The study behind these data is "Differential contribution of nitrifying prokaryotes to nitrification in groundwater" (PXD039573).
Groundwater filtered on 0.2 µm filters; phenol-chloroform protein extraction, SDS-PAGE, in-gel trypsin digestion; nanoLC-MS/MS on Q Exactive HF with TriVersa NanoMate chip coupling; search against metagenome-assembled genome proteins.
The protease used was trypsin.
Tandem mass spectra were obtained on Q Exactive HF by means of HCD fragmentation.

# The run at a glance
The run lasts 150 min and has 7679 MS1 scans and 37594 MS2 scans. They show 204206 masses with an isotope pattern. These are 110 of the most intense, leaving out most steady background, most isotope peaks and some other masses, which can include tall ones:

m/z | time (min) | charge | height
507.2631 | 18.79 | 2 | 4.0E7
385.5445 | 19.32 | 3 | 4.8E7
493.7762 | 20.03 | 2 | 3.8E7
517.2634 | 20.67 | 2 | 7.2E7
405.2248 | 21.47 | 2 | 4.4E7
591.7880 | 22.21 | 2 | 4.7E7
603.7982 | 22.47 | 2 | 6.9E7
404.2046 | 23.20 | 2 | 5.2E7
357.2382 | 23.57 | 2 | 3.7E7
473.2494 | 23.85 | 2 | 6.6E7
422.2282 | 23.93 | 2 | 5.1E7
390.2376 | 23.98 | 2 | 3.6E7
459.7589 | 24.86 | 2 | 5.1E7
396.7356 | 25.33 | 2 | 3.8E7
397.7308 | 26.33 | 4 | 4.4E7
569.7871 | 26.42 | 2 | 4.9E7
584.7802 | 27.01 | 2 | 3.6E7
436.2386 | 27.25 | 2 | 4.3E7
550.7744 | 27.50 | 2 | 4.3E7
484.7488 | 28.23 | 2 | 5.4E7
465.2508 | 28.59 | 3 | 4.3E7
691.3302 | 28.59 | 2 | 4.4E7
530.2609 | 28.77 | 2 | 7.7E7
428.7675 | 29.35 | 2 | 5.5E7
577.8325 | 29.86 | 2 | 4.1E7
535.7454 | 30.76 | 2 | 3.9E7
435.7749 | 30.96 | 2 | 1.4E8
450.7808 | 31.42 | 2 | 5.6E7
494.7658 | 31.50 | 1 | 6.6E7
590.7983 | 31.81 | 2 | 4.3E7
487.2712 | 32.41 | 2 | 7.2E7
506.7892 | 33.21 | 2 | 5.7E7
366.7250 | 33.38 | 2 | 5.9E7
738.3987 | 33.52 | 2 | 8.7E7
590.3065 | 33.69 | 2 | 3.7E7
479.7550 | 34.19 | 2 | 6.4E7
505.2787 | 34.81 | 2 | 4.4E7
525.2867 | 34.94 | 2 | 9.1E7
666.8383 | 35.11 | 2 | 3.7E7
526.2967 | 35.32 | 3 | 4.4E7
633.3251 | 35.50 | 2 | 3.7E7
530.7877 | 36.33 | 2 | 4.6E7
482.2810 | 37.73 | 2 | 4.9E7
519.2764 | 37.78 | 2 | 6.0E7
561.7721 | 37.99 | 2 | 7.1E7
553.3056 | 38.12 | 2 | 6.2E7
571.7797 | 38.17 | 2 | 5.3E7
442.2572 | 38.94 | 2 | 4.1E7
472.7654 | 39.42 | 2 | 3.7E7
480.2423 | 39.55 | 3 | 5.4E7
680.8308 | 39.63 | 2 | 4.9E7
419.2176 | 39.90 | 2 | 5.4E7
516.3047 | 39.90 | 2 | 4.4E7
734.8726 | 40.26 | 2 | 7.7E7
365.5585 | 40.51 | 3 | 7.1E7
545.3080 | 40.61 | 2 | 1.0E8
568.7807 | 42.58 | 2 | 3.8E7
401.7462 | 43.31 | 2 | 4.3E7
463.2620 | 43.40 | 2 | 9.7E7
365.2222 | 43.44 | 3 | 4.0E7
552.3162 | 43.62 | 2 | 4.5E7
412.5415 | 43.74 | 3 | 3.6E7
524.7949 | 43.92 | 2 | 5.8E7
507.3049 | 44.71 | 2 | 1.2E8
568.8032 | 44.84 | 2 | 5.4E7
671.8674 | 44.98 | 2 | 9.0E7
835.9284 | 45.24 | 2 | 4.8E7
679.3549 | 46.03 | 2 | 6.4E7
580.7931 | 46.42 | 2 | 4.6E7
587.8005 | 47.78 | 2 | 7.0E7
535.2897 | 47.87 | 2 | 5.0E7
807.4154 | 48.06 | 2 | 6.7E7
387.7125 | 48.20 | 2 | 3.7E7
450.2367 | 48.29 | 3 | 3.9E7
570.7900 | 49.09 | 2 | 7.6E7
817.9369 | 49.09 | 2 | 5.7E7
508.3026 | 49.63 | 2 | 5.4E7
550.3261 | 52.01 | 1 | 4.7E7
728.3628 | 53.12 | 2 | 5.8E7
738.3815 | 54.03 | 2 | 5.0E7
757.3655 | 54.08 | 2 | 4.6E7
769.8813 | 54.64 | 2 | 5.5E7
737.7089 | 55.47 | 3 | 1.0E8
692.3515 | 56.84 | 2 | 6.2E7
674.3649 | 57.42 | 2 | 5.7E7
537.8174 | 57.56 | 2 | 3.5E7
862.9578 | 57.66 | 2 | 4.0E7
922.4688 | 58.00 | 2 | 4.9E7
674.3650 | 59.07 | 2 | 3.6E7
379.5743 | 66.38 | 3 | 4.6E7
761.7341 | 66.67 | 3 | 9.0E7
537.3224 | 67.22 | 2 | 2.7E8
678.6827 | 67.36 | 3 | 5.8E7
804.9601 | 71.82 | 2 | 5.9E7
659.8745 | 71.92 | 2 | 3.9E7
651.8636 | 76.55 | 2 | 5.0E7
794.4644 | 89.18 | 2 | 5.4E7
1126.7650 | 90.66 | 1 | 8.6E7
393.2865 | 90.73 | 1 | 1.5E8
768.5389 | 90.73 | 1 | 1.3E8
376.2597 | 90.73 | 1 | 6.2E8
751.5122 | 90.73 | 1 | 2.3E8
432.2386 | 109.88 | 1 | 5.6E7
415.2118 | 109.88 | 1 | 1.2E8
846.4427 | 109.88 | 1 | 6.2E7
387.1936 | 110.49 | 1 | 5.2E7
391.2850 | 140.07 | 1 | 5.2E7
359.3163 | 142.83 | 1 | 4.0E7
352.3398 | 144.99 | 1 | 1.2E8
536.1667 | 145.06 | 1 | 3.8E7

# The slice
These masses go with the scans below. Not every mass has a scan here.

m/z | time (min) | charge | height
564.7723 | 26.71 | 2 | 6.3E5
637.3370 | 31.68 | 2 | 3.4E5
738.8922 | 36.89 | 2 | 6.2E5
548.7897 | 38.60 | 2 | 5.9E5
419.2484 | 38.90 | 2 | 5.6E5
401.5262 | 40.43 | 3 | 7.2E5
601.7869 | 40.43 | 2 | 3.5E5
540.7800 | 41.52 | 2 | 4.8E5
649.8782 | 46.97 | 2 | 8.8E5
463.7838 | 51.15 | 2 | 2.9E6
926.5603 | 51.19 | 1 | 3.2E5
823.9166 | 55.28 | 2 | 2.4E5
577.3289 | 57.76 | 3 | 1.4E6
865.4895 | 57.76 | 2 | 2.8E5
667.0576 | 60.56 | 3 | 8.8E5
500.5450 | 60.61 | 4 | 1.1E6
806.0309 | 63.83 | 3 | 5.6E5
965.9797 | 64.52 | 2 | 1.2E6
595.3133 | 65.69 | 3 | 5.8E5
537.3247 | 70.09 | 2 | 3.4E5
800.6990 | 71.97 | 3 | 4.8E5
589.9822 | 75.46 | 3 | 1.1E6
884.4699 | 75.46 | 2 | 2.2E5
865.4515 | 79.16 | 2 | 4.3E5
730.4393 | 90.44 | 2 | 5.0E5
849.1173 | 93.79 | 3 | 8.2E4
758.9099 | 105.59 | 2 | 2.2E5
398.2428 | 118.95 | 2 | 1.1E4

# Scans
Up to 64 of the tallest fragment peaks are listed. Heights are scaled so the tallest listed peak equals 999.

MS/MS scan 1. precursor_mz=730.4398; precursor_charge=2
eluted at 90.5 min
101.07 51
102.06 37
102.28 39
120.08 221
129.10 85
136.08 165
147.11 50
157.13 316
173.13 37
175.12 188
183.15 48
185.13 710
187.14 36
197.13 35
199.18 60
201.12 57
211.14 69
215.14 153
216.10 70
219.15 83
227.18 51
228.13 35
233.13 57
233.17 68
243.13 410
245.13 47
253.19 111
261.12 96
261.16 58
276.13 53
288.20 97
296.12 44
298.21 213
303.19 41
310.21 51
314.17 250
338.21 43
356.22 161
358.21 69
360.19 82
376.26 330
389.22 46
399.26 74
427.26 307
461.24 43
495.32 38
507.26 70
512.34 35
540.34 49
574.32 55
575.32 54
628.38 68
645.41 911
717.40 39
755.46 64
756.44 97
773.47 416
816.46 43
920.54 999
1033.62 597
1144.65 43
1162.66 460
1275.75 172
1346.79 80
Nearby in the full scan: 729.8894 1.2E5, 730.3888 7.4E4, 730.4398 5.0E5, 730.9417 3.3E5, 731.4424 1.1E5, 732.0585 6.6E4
Identified fragments: Q immonium = 101.07 | E immonium = 102.06 | F immonium = 120.08 | a2 = 157.13 | y1 = 175.12 | b2 = 185.13 | int II-CO = 199.18 | int LE-CO = 215.14 | int II = 227.18 | int LF-CO = 233.17 | int LE = 243.13 | int PF = 245.13 | int LF = 261.16 | int FQ = 276.13 | y2 = 288.20 | b3 = 298.21 | int ALE = 314.17 | int LEL-H2O = 338.21 | int LEL = 356.22 | int PFI = 358.21 | int LFQ = 389.22 | a4 = 399.26 | b4 = 427.26 | a5 = 512.34 | b5 = 540.34 | y5-NH3 = 628.38 | y5 = 645.41 | y6-NH3 = 756.44 | y6 = 773.47 | y7 = 920.54 | y8 = 1033.62 | y9-H2O = 1144.65 | y9 = 1162.66 | y10 = 1275.75 | y11 = 1346.79
Peptide matches: {"IALELFQPFIIR": "99%"}

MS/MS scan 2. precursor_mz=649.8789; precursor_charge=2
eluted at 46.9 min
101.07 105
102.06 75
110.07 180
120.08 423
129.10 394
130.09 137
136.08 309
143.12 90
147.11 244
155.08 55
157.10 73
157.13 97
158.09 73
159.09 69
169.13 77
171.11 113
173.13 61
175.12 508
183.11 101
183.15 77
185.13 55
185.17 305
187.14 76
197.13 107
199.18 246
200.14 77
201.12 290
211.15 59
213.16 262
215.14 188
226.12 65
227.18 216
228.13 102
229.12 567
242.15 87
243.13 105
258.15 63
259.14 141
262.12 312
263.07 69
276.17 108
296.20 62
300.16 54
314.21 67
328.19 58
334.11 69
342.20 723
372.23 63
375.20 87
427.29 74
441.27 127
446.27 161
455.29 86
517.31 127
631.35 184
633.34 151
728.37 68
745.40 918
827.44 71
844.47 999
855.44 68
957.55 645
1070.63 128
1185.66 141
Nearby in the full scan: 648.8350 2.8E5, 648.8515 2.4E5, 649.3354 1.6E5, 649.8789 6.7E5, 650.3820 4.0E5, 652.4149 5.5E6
Identified fragments: int GI-CO = 143.12 | y1-NH3 = 158.09 | int GI = 171.11 | y1 = 175.12 | int LV-CO = 185.17 | int IT-CO = 187.14 | int IT-H2O = 197.13 | int LL-CO = 199.18 | a2 = 201.12 | int LV = 213.16 | int IT = 215.14 | int LL = 227.18 | b2 = 229.12 | int AGI = 242.15 | y2-NH3 = 259.14 | y2 = 276.17 | a3 = 314.21 | b3 = 342.20 | y3-NH3 = 372.23 | a4 = 427.29 | int DLLV = 441.27 | y4 = 446.27 | b4 = 455.29 | y5 = 517.31 | y6 = 631.35 | y7-NH3 = 728.37 | y7 = 745.40 | y8-NH3 = 827.44 | y8 = 844.47 | y9 = 957.55 | y10 = 1070.63 | y11 = 1185.66
Peptide matches: {"IDLLVNNAGITR": "75%", "anything else": "25%"}

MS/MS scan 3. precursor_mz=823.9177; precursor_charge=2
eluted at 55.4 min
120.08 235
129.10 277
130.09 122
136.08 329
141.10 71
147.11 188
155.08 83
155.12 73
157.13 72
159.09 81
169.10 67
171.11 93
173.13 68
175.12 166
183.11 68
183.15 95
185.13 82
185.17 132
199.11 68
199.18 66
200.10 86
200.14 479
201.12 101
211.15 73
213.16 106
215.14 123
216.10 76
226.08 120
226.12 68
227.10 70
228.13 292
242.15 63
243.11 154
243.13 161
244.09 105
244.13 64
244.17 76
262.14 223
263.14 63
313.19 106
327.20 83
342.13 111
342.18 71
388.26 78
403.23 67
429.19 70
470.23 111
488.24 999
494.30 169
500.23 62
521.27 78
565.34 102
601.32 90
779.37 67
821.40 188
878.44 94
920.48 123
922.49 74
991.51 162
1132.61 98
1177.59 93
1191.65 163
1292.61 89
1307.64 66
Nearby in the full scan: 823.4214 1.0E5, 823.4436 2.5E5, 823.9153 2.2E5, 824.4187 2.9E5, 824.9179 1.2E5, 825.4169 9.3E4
Identified fragments: y1-H2O = 129.10 | y1-NH3 = 130.09 | Y immonium = 136.08 | y1 = 147.11 | W immonium = 159.09 | int AV = 171.11 | int IP-CO = 183.15 | int PE-CO = 199.11 | a2 = 200.14 | int IP = 211.15 | int PE = 227.10 | b2 = 228.13 | int NQ = 243.11 | y2-H2O = 244.13 | y2 = 262.14 | int PED = 342.13 | b3 = 342.18 | int NQW = 429.19 | y4-H2O = 470.23 | y4 = 488.24 | int NQWA = 500.23 | y5 = 601.32 | y7 = 821.40 | y8 = 920.48 | y9 = 991.51 | y10 = 1177.59
Peptide matches: {"NINQWAVGYIPEDK": "99%"}

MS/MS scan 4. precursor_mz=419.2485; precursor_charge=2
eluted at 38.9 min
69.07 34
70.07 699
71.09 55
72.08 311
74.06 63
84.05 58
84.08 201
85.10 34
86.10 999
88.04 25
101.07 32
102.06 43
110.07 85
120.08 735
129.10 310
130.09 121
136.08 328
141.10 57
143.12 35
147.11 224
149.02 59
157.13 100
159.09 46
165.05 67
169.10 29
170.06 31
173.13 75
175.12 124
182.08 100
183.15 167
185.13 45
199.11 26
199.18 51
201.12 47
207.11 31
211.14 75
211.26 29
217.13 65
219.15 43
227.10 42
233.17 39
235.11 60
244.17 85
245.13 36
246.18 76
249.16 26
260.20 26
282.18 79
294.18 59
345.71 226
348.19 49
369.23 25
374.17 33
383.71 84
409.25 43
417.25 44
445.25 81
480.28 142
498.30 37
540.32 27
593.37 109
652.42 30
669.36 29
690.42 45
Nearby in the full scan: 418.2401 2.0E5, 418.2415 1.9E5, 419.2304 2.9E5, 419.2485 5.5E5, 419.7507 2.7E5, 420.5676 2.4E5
Identified fragments: P immonium = 70.07 | V immonium = 72.08 | K-NH3 immonium = 84.08 | L/I immonium = 86.10 | F immonium = 120.08 | y1-H2O = 129.10 | y1-NH3 = 130.09 | Y immonium = 136.08 | y1 = 147.11 | int IA-CO = 157.13 | int PI-CO = 183.15 | int IA = 185.13 | int AY-CO = 207.11 | int PI = 211.14 | a2 = 217.13 | int AY = 235.11 | b2 = 245.13 | y2 = 246.18 | int PIA = 282.18 | y6^2 = 345.71 | int IAY = 348.19 | y3 = 409.25 | int PIAY = 445.25 | y4 = 480.28 | y5 = 593.37 | y6 = 690.42
Peptide matches: {"FPIAYVK": "95%"}

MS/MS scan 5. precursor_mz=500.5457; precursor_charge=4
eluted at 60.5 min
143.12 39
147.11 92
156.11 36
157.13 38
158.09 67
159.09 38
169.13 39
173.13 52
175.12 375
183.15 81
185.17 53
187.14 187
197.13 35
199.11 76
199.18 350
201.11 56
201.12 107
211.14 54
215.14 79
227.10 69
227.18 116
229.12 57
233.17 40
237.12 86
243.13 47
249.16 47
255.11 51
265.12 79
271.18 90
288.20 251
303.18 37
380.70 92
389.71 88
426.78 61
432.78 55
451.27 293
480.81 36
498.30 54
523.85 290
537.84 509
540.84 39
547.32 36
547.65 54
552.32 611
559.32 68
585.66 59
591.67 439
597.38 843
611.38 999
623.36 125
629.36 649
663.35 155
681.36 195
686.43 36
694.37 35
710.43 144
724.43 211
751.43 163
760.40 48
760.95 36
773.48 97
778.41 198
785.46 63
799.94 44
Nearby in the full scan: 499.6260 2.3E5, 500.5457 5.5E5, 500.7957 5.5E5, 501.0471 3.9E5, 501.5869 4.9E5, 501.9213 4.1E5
Identified fragments: y1-NH3 = 158.09 | y1 = 175.12 | int PI-CO = 183.15 | int PE-CO = 199.11 | a2 = 199.18 | int ID-CO = 201.12 | int PI = 211.14 | int PE = 227.10 | b2 = 227.18 | int ID = 229.12 | int TY-CO = 237.12 | int TY = 265.12 | y2-NH3 = 271.18 | y2 = 288.20 | y6-H2O^2 = 380.70 | y6^2 = 389.71 | b7^2 = 432.78 | y3 = 451.27 | b9^2 = 537.84 | y4 = 552.32 | y14^3 = 591.67 | b10^2 = 611.38 | y15^3 = 629.36 | y5-H2O = 663.35 | y5 = 681.36 | b12^2 = 724.43 | y12^2 = 751.43 | y6-H2O = 760.40 | y6 = 778.41
Peptide matches: {"LIDRPIRPIFPETYLR": "99%"}

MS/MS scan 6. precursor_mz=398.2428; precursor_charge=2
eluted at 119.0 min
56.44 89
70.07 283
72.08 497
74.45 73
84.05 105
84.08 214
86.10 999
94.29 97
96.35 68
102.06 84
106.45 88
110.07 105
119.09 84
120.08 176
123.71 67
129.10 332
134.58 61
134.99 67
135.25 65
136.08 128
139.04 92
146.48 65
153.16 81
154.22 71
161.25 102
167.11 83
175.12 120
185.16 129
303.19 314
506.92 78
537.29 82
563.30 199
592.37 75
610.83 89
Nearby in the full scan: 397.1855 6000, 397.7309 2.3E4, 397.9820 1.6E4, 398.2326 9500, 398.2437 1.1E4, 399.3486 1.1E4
Identified fragments: none made
Peptide matches: unknown

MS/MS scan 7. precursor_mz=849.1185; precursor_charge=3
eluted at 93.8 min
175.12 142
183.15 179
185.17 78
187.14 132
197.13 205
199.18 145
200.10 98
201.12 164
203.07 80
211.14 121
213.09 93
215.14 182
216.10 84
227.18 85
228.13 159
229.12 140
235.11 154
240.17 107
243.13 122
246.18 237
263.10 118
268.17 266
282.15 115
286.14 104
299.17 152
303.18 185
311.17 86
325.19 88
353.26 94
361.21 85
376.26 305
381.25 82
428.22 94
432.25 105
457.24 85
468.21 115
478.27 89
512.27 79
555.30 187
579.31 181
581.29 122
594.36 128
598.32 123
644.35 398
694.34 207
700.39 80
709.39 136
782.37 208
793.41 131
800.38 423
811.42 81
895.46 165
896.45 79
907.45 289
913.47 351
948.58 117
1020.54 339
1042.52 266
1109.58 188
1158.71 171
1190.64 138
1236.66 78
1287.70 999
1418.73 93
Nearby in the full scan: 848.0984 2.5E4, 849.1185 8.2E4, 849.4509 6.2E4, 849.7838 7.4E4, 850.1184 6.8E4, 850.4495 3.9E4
Identified fragments: int IT-CO = 187.14 | int IT-H2O = 197.13 | int LI-CO = 199.18 | b2 = 200.10 | int IS = 201.12 | int SD = 203.07 | int IT = 215.14 | int LI = 227.18 | int IN = 228.13 | int VE = 229.12 | int DF-CO = 235.11 | y2 = 246.18 | int DF = 263.10 | int PGI = 268.17 | b3-NH3 = 282.15 | int VEG = 286.14 | b3 = 299.17 | y3 = 361.21 | int PGII = 381.25 | b4 = 428.22 | y4 = 432.25 | b5-NH3 = 468.21 | y5 = 579.31 | b6-NH3 = 581.29 | int PGIINV = 594.36 | b6 = 598.32 | y12^2 = 644.35 | y6 = 694.34 | b8-H2O = 782.37 | y7 = 793.41 | b8 = 800.38 | b9-H2O = 895.46 | y8 = 907.45 | b9 = 913.47 | y9 = 1020.54 | b11-H2O = 1109.58 | y11 = 1190.64 | y12 = 1287.70 | y13 = 1418.73
Peptide matches: {"QAVEGISDLITMPGIINVDFADVK": "99%"}

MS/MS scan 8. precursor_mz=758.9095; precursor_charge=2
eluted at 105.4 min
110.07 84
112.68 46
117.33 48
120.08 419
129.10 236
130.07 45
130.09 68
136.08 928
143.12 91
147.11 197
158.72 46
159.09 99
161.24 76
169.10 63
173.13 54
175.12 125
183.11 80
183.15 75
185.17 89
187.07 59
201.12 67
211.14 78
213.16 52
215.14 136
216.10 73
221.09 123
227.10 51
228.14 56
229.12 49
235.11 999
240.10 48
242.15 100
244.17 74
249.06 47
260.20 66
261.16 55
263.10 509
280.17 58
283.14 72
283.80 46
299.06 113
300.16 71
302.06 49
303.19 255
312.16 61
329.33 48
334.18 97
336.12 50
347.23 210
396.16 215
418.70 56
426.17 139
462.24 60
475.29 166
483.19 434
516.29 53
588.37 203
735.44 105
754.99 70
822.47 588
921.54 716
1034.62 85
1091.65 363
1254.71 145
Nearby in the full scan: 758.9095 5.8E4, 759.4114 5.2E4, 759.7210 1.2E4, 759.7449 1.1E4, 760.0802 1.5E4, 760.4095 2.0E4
Identified fragments: F immonium = 120.08 | y1-H2O = 129.10 | y1-NH3 = 130.09 | Y immonium = 136.08 | y1 = 147.11 | int SL-CO = 173.13 | int SL-H2O = 183.11 | int IV-CO = 185.17 | int SL = 201.12 | int IV = 213.16 | int QS = 216.10 | int YG = 221.09 | a2 = 235.11 | int LQ = 242.15 | y2 = 260.20 | int FL = 261.16 | b2 = 263.10 | int YGI = 334.18 | y3 = 347.23 | b3 = 426.17 | y4 = 475.29 | b4 = 483.19 | y5 = 588.37 | y6 = 735.44 | y7 = 822.47 | y8 = 921.54 | y9 = 1034.62 | y10 = 1091.65 | y11 = 1254.71
Peptide matches: {"DFYGIVSFLQSLK": "99%"}

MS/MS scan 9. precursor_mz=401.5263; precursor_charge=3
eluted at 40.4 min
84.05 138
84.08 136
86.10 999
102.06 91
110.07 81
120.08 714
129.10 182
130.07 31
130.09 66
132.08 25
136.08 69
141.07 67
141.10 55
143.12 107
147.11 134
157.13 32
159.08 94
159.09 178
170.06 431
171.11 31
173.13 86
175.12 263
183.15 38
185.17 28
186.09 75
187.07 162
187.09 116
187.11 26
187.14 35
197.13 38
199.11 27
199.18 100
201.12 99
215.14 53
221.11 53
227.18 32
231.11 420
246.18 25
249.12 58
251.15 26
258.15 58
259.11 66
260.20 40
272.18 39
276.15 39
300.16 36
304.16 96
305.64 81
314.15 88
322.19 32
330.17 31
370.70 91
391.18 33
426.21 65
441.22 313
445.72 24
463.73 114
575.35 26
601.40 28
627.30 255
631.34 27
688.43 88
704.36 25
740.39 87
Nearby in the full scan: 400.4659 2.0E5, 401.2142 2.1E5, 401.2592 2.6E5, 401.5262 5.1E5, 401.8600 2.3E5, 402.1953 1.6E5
Identified fragments: E-H2O immonium = 84.05 | L/I immonium = 86.10 | a1 = 102.06 | H immonium = 110.07 | F immonium = 120.08 | int GE-CO = 159.08 | W immonium = 159.09 | y1 = 175.12 | int GE = 187.07 | y3^2 = 221.11 | a2 = 249.12 | b2-H2O = 259.11 | int GEL = 300.16 | y2 = 304.16 | y4-NH3^2 = 305.64 | y4^2 = 314.15 | y5^2 = 370.70 | y6-H2O^2 = 426.21 | y3 = 441.22 | y7^2 = 463.73 | y4 = 627.30 | y5 = 740.39
Peptide matches: {"EFGELWHER": "99%"}

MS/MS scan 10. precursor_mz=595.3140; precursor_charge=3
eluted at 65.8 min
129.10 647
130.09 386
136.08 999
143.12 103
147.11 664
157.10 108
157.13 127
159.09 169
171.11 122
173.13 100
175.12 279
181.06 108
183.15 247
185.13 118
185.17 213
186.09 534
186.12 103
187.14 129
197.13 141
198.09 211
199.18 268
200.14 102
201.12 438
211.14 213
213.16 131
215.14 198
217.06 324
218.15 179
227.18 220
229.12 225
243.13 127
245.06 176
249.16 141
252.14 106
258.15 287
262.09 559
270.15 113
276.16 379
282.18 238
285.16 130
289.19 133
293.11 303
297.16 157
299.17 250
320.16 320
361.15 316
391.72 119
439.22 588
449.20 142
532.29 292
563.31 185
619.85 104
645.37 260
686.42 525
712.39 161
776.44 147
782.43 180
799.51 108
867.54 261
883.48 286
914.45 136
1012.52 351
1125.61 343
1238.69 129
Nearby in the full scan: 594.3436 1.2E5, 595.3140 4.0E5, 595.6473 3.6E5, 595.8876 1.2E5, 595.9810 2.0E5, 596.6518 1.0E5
Identified fragments: y1-H2O = 129.10 | y1-NH3 = 130.09 | y1 = 147.11 | W immonium = 159.09 | b2-CH4SO = 198.09 | y2-H2O = 200.14 | y2-NH3 = 201.12 | y2 = 218.15 | b2-NH3 = 245.06 | b2 = 262.09 | int VGQ = 285.16 | y3 = 289.19 | b3-CH4SO = 297.16 | int GQI = 299.17 | b3 = 361.15 | y7^2 = 391.72 | y5 = 532.29 | y10^2 = 563.31 | y11^2 = 619.85 | y6 = 645.37 | y13^2 = 712.39 | y7 = 782.43 | y8 = 883.48 | y9 = 1012.52 | y10 = 1125.61 | y11 = 1238.69
Peptide matches: {"M(ox)NVGQILETHLGWAAK": "99%"}

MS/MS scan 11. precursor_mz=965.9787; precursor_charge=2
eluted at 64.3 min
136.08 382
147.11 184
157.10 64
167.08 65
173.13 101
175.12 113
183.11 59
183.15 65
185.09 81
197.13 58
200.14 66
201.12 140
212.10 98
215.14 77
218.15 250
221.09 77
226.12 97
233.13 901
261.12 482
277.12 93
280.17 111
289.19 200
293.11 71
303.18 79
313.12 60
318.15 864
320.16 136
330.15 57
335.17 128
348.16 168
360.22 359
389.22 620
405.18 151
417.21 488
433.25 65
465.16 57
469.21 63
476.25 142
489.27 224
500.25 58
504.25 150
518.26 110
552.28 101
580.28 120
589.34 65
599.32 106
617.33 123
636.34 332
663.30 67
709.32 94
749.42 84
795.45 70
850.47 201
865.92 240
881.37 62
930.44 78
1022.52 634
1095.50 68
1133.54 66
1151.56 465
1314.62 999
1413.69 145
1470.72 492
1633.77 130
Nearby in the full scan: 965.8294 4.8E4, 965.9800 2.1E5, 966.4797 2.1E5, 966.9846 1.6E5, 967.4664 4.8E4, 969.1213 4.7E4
Identified fragments: Y immonium = 136.08 | y1 = 147.11 | int GV = 157.10 | int SP-H2O = 167.08 | a2 = 173.13 | b2-H2O = 183.11 | int SP = 185.09 | int TI-H2O = 197.13 | y2-H2O = 200.14 | b2 = 201.12 | int TI = 215.14 | y2 = 218.15 | int YG = 221.09 | int PY-CO = 233.13 | int PY = 261.12 | int FE = 277.12 | b3-H2O = 280.17 | y3 = 289.19 | int YE = 293.11 | int PYG = 318.15 | int YGV = 320.16 | int SPY-H2O = 330.15 | int SPY = 348.16 | y4 = 360.22 | int SPYG = 405.18 | int PYGV = 417.21 | int YEGD = 465.16 | y5 = 489.27 | b5-H2O = 500.25 | b5 = 518.26 | int PYGVY = 580.28 | a6 = 589.34 | b6-H2O = 599.32 | b6 = 617.33 | y6 = 636.34 | int PYGVYE = 709.32 | y7 = 749.42 | y8 = 850.47 | y16^2 = 865.92 | y10 = 1022.52 | y11-H2O = 1133.54 | y11 = 1151.56 | y12 = 1314.62 | y13 = 1413.69 | y14 = 1470.72 | y15 = 1633.77
Peptide matches: {"LSPYGVYEGDTIFEAAAK": "99%"}

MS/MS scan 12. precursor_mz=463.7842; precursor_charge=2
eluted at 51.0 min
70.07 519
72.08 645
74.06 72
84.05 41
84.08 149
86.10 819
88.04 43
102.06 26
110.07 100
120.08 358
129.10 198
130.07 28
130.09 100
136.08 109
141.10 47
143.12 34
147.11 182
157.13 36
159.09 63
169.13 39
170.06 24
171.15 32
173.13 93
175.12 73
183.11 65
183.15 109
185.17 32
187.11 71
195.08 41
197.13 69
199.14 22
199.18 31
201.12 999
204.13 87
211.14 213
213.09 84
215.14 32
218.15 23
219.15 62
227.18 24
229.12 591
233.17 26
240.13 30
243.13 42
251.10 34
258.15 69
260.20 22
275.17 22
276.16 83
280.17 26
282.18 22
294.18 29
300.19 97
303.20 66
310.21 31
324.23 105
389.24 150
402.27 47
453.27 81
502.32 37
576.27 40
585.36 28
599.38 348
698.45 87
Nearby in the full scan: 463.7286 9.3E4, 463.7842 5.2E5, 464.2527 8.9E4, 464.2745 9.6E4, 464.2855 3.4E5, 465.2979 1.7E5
Identified fragments: P immonium = 70.07 | V immonium = 72.08 | E-H2O immonium = 84.05 | K-NH3 immonium = 84.08 | L/I immonium = 86.10 | a1 = 88.04 | E immonium = 102.06 | y1-H2O = 129.10 | y1-NH3 = 130.09 | y1 = 147.11 | int VP-CO = 169.13 | int PL-CO = 183.15 | int VP = 197.13 | int LL-CO = 199.18 | a2 = 201.12 | int PL = 211.14 | int LE-CO = 215.14 | int LL = 227.18 | b2 = 229.12 | int LE = 243.13 | y2-H2O = 258.15 | y2 = 276.16 | y5^2 = 300.19 | int LVP = 310.21 | int PLL = 324.23 | y3 = 389.24 | int PLLE = 453.27 | y4 = 502.32 | y5 = 599.38 | y6 = 698.45
Peptide matches: {"DLVPLLEK": "90%"}

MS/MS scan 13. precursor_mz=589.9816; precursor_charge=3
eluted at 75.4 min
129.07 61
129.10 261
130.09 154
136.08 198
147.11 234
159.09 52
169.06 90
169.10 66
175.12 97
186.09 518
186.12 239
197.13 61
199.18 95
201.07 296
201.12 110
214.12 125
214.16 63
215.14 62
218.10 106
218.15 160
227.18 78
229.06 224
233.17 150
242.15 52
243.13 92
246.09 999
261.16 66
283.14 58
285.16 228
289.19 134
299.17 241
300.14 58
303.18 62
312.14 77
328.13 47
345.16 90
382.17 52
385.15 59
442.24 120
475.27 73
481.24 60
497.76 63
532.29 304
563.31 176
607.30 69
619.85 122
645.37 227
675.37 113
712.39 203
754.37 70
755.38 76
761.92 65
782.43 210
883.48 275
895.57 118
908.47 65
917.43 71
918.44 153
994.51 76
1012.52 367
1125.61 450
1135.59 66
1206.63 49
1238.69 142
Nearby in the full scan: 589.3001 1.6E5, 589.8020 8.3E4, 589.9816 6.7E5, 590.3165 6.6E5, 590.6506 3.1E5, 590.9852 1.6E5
Compared with scan 10, the neutral mass is about 16.00 Da lighter. Shared peaks include scan 10's y7, y8, y9, y10, y10^2, y11, y11^2 and y13^2. Shifted by that mass: that scan's b2 to 246.09, b3 to 345.16.
Identified fragments: y1-H2O = 129.10 | y1-NH3 = 130.09 | y1 = 147.11 | W immonium = 159.09 | int GQ = 186.09 | int NV-CO = 186.12 | int IL-CO = 199.18 | y2-NH3 = 201.12 | int NV = 214.12 | int QI-CO = 214.16 | int LE-CO = 215.14 | a2 = 218.10 | y2 = 218.15 | int IL = 227.18 | b2-NH3 = 229.06 | int QI = 242.15 | int LE = 243.13 | b2 = 246.09 | int VGQ = 285.16 | y3 = 289.19 | int GQI = 299.17 | b3-NH3 = 328.13 | b3 = 345.16 | b4-NH3 = 385.15 | y8^2 = 442.24 | y4 = 475.27 | int LETH = 481.24 | y9-H2O^2 = 497.76 | y5 = 532.29 | y10^2 = 563.31 | y11^2 = 619.85 | y6 = 645.37 | y12-NH3^2 = 675.37 | y13^2 = 712.39 | y14^2 = 761.92 | y7 = 782.43 | y8 = 883.48 | y9-H2O = 994.51 | y9 = 1012.52 | y10 = 1125.61 | y11 = 1238.69
Peptide matches: {"MNVGQILETHLGWAAK": "99%"}

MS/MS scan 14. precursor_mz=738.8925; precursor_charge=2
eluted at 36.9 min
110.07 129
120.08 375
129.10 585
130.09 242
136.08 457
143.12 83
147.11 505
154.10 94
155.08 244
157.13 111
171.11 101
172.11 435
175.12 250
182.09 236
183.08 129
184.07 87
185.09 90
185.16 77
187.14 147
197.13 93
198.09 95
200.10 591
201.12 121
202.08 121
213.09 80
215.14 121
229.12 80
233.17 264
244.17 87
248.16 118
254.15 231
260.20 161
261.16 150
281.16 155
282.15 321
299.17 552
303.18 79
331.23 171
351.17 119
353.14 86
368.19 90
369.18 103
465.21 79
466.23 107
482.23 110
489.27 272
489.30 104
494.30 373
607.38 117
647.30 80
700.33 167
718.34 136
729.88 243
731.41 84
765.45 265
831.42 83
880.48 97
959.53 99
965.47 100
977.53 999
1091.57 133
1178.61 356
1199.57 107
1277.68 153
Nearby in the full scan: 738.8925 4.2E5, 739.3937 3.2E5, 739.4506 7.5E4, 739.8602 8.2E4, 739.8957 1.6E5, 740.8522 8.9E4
Identified fragments: y1-H2O = 129.10 | y1-NH3 = 130.09 | Y immonium = 136.08 | int AV-CO = 143.12 | y1 = 147.11 | int AV = 171.11 | a2 = 172.11 | b2-H2O = 182.09 | b2-NH3 = 183.08 | int SN-H2O = 184.07 | int PD-CO = 185.09 | int TI-CO = 187.14 | int TI-H2O = 197.13 | b2 = 200.10 | int SN = 202.08 | int PD = 213.09 | int TI = 215.14 | y2 = 260.20 | b3-H2O = 281.16 | b3-NH3 = 282.15 | b3 = 299.17 | y3 = 331.23 | b4-H2O = 368.19 | b4-NH3 = 369.18 | b5-H2O = 482.23 | y9^2 = 489.27 | y4 = 494.30 | y5 = 607.38 | int PDGTIY = 647.30 | precursor-H2O^2 = 729.88 | y7 = 765.45 | y8 = 880.48 | y9-H2O = 959.53 | b10-H2O = 965.47 | y9 = 977.53 | y10 = 1091.57 | y11 = 1178.61 | b12-H2O = 1199.57 | y12 = 1277.68
Peptide matches: {"QAVSNPDGTIYAIK": "99%"}

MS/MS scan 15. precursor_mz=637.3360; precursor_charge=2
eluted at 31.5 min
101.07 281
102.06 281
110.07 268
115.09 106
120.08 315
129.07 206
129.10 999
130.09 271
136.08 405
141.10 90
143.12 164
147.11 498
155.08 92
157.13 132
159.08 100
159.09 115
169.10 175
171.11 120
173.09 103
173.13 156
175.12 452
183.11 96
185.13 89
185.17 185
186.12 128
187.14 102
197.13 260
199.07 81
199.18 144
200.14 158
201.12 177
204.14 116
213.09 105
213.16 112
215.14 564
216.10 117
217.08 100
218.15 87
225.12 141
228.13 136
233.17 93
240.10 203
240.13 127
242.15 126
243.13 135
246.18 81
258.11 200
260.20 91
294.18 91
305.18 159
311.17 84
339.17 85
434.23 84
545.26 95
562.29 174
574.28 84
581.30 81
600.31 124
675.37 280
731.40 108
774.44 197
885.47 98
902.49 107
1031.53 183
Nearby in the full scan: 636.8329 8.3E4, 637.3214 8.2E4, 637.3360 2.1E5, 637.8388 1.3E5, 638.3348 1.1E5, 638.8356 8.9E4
Identified fragments: Q immonium = 101.07 | a1 = 102.06 | y1-H2O = 129.10 | y1-NH3 = 130.09 | y1 = 147.11 | y2-H2O = 186.12 | y2 = 204.14 | a2 = 215.14 | b2-H2O = 225.12 | b2 = 243.13 | y3 = 305.18 | y4 = 434.23 | y5-NH3 = 545.26 | y5 = 562.29 | b5-H2O = 581.30 | y6 = 675.37 | y7 = 774.44 | y8-NH3 = 885.47 | y8 = 902.49 | y9 = 1031.53
Peptide matches: {"EIEQVIQETGK": "99%"}

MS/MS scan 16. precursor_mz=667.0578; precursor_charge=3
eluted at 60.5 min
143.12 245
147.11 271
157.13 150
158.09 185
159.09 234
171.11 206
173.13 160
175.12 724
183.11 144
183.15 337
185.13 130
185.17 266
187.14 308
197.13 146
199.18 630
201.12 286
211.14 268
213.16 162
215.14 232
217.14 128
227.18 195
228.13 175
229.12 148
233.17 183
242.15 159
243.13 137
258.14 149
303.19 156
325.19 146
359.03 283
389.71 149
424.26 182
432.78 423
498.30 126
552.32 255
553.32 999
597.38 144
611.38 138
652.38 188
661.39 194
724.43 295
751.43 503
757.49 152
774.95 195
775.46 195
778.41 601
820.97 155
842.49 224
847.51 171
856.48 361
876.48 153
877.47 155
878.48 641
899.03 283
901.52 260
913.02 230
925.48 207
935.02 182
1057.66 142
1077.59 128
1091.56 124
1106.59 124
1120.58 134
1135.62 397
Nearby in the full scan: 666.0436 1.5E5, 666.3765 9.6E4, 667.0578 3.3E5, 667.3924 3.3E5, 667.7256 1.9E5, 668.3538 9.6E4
The same neutral mass as scan 5, in a different charge state and at about the same time. Shared peaks include that scan's b7^2, b10^2, b12^2, y1, y4, y6, y6^2 and y12^2.
Identified fragments: y1-NH3 = 158.09 | y1 = 175.12 | int PI-CO = 183.15 | a2 = 199.18 | int ID-CO = 201.12 | int PI = 211.14 | b2 = 227.18 | int ID = 229.12 | y6^2 = 389.71 | b7-NH3^2 = 424.26 | b7^2 = 432.78 | b4 = 498.30 | y4 = 552.32 | y13^3 = 553.32 | b10^2 = 611.38 | precursor-NH3^3 = 661.39 | b12^2 = 724.43 | y12^2 = 751.43 | b13^2 = 774.95 | y6 = 778.41 | y13-NH3^2 = 820.97 | b7-NH3 = 847.51 | b14^2 = 856.48 | y14-NH3^2 = 878.48 | b15^2 = 913.02 | y7 = 925.48 | y15-NH3^2 = 935.02 | b9-NH3 = 1057.66 | y9 = 1135.62
Peptide matches: {"LIDRPIRPIFPETYLR": "99%"}

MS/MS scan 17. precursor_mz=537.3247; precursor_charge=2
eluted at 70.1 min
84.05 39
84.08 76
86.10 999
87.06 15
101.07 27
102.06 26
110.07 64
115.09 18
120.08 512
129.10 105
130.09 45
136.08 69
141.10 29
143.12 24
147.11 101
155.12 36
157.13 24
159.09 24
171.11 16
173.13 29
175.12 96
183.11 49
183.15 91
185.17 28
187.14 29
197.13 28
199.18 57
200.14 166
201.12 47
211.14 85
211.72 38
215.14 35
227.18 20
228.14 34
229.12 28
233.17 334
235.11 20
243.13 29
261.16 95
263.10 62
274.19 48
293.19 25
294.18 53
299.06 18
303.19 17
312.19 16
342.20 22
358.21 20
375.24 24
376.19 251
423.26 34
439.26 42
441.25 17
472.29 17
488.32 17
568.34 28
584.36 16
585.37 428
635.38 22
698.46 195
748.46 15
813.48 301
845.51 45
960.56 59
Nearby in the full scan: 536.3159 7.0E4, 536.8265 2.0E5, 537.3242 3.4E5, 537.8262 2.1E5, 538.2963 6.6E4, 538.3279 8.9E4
Identified fragments: L/I immonium = 86.10 | F immonium = 120.08 | int TV-CO = 173.13 | y1 = 175.12 | int TV-H2O = 183.11 | int LP-CO = 183.15 | int LT-CO = 187.14 | int LT-H2O = 197.13 | int TV = 201.12 | int LP = 211.14 | int LT = 215.14 | int DL = 229.12 | a2 = 233.17 | int FD-CO = 235.11 | b2 = 261.16 | int FD = 263.10 | y2 = 274.19 | y5^2 = 293.19 | int PLT-H2O = 294.18 | int PLT = 312.19 | y3-NH3 = 358.21 | y3 = 375.24 | b3 = 376.19 | int DLPL = 439.26 | y4 = 488.32 | y5-NH3 = 568.34 | y5 = 585.37 | y6 = 698.46 | y7 = 813.48 | y8 = 960.56
Peptide matches: {"LFDLPLTVR": "99%"}

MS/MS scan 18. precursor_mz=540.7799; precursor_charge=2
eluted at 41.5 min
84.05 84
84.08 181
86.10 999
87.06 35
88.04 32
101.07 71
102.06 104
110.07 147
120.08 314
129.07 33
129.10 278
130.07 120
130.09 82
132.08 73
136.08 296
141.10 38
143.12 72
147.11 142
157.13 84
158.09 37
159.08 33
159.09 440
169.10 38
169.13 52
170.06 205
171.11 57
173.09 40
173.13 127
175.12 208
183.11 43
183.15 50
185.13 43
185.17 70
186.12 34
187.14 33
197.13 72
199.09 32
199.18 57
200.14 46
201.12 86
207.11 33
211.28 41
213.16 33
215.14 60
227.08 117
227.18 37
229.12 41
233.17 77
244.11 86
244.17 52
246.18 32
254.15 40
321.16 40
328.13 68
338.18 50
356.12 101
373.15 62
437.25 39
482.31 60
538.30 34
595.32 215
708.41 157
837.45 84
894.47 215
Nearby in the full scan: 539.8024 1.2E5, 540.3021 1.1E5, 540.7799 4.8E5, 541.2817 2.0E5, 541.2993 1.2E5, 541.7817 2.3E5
Identified fragments: E-H2O immonium = 84.05 | L/I immonium = 86.10 | E immonium = 102.06 | Y immonium = 136.08 | int LG-CO = 143.12 | y1-NH3 = 158.09 | int GT = 159.08 | W immonium = 159.09 | int LG = 171.11 | int TV-CO = 173.13 | y1 = 175.12 | int TV-H2O = 183.11 | int TV = 201.12 | b2 = 244.11 | y2-NH3 = 321.16 | y2 = 338.18 | b3 = 373.15 | y3 = 437.25 | y4 = 538.30 | y5 = 595.32 | y6 = 708.41 | y7 = 837.45 | y8 = 894.47
Peptide matches: {"WGELGTVYR": "99%"}

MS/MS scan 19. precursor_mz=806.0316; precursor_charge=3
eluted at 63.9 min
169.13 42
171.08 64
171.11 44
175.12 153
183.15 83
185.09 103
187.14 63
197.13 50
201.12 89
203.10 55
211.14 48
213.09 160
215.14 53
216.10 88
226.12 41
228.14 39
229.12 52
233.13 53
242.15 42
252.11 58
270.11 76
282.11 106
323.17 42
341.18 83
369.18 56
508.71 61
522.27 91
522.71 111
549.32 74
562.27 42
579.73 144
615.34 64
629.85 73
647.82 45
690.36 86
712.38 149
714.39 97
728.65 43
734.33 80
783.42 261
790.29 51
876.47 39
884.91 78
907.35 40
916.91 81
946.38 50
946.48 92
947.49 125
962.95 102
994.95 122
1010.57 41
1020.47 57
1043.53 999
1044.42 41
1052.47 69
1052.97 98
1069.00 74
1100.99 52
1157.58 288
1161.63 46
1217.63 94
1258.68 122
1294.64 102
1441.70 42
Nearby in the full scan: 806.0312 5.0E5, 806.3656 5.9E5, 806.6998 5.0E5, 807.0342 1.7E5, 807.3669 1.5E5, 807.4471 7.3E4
Identified fragments: y1 = 175.12 | int SP = 185.09 | int PD = 213.09 | b3 = 216.10 | int NL = 228.14 | int HN = 252.11 | int PDG = 270.11 | int PDGV = 369.18 | y8^2 = 522.27 | y4 = 549.32 | y10^2 = 647.82 | y5 = 712.38 | y18^3 = 734.33 | y6 = 783.42 | y14-CH4SO^2 = 884.91 | y14^2 = 916.91 | y7 = 946.48 | y16-CH4SO^2 = 962.95 | y16^2 = 994.95 | y17-CH4SO^2 = 1020.47 | y8 = 1043.53 | y17^2 = 1052.47 | y17^2 iso1 = 1052.97 | y18-CH4SO^2 = 1069.00 | y18^2 = 1100.99 | y9 = 1157.58 | y10 = 1294.64 | y11 = 1441.70
Peptide matches: {"AGSPDGVM(ox)DEFHNPYAYNLFR": "99%"}

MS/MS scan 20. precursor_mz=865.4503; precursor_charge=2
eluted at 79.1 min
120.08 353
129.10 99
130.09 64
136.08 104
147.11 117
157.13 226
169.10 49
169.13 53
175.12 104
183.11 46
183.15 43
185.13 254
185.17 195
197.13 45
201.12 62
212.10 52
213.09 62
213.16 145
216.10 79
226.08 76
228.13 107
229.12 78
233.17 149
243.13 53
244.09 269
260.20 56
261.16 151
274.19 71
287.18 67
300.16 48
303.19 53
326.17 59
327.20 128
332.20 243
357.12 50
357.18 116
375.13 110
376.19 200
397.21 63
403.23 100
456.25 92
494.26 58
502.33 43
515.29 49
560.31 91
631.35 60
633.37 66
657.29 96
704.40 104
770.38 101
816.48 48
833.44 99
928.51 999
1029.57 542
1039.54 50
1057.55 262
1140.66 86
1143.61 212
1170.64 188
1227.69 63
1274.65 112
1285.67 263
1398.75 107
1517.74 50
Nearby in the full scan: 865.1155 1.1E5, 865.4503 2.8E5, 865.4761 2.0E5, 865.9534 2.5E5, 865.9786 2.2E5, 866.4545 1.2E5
Identified fragments: y1-H2O = 129.10 | y1-NH3 = 130.09 | y1 = 147.11 | a2 = 185.17 | b2 = 213.16 | y2 = 260.20 | int VEA = 300.16 | int PVE = 326.17 | b3 = 327.20 | int NEM-H2O = 357.12 | int LNE = 357.18 | int NEM = 375.13 | int PVEA = 397.21 | b4 = 456.25 | y4 = 502.33 | y9^2 = 515.29 | y5 = 633.37 | int PVEAME = 657.29 | y6 = 704.40 | y7 = 833.44 | y9 = 1029.57 | y10 = 1143.61 | y11 = 1274.65 | y13 = 1517.74
Peptide matches: {"VLNEMNPVEAMELLK": "99%"}

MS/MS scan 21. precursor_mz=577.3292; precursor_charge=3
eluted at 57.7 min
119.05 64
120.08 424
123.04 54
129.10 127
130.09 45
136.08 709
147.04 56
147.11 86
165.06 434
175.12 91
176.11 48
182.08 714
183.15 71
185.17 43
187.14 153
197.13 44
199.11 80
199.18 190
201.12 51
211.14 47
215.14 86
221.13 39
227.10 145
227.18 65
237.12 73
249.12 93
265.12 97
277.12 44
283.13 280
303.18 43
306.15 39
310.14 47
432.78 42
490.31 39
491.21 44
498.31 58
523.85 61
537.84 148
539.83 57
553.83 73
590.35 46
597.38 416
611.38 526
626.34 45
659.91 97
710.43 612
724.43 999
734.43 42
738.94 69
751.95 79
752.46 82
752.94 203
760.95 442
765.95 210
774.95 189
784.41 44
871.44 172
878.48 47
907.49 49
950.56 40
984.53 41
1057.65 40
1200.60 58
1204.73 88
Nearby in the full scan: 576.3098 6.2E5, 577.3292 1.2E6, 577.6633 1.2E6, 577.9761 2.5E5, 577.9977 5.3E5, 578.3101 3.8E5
Relative to scan 16, this peptide measures about 269.19 Da lighter. The peaks in common include scan 16's b2, b4, b7^2, b10^2, b12^2 and b13^2. Shifted by that mass: that scan's y4 to 283.13 (y2 here).
Identified fragments: F immonium = 120.08 | Y immonium = 136.08 | y1 = 182.08 | int PI-CO = 183.15 | int PE-CO = 199.11 | a2 = 199.18 | int PI = 211.14 | int PE = 227.10 | b2 = 227.18 | y2-H2O = 265.12 | y2 = 283.13 | b7^2 = 432.78 | y4-H2O = 491.21 | b4 = 498.31 | b9^2 = 537.84 | b10^2 = 611.38 | b11^2 = 659.91 | b12^2 = 724.43 | b13-H2O^2 = 765.95 | b13^2 = 774.95 | b9-NH3 = 1057.65 | b10-NH3 = 1204.73
Peptide matches: {"LIDRPIRPIFPETY": "99%"}

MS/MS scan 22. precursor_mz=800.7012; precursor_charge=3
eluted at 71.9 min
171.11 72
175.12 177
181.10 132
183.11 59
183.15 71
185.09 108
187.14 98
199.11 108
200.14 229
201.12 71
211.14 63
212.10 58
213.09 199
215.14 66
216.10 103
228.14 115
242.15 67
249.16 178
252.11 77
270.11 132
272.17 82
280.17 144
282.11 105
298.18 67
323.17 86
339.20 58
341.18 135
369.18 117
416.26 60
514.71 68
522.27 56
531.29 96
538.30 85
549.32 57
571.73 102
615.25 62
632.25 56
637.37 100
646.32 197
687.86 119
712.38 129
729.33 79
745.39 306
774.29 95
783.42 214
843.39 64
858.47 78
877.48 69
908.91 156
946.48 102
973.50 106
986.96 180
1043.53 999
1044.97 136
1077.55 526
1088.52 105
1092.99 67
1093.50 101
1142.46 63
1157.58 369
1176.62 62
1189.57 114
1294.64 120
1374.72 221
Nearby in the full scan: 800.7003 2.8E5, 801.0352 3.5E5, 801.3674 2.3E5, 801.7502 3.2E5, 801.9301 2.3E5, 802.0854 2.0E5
Relative to scan 19, this peptide measures about 15.99 Da lighter. Recurring here: that scan's y4, y5, y6, y7, y8, y8^2, y9 and y10. Moved by the same mass, divided by the ion's charge: scan 19's y14^2 to 908.91, y16^2 to 986.96, y18^2 to 1092.99.
Identified fragments: y1 = 175.12 | b3 = 216.10 | int PDG = 270.11 | int PDGV = 369.18 | y8^2 = 522.27 | y4 = 549.32 | int PDGVMD = 615.25 | y5 = 712.38 | y6 = 783.42 | y13^2 = 843.39 | y14^2 = 908.91 | y7 = 946.48 | y16^2 = 986.96 | y8 = 1043.53 | y18^2 = 1092.99 | y18^2 iso1 = 1093.50 | y9 = 1157.58 | y10 = 1294.64
Peptide matches: {"AGSPDGVMDEFHNPYAYNLFR": "99%"}

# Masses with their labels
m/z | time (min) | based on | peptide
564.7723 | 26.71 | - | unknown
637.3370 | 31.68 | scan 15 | EIEQVIQETGK
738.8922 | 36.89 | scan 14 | QAVSNPDGTIYAIK
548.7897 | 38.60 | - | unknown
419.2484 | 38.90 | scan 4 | FPIAYVK
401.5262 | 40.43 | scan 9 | EFGELWHER
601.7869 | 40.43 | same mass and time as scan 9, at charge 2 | EFGELWHER
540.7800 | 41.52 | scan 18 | WGELGTVYR
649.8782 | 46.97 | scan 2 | IDLLVNNAGITR (uncertain)
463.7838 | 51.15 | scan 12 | DLVPLLEK
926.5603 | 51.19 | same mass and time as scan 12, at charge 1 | DLVPLLEK
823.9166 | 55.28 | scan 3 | NINQWAVGYIPEDK
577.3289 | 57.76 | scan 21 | LIDRPIRPIFPETY
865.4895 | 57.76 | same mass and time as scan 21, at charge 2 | LIDRPIRPIFPETY
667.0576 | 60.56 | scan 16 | LIDRPIRPIFPETYLR
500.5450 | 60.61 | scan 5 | LIDRPIRPIFPETYLR
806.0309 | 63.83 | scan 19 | AGSPDGVM(ox)DEFHNPYAYNLFR
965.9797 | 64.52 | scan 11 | LSPYGVYEGDTIFEAAAK
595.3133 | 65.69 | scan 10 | M(ox)NVGQILETHLGWAAK
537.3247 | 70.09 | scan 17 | LFDLPLTVR
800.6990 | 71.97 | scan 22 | AGSPDGVMDEFHNPYAYNLFR
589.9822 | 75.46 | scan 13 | MNVGQILETHLGWAAK
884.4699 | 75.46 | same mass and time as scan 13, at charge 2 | MNVGQILETHLGWAAK
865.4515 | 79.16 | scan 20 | VLNEMNPVEAMELLK
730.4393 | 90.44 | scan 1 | IALELFQPFIIR
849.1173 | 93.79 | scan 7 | QAVEGISDLITMPGIINVDFADVK
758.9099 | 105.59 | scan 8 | DFYGIVSFLQSLK
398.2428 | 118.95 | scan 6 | unknown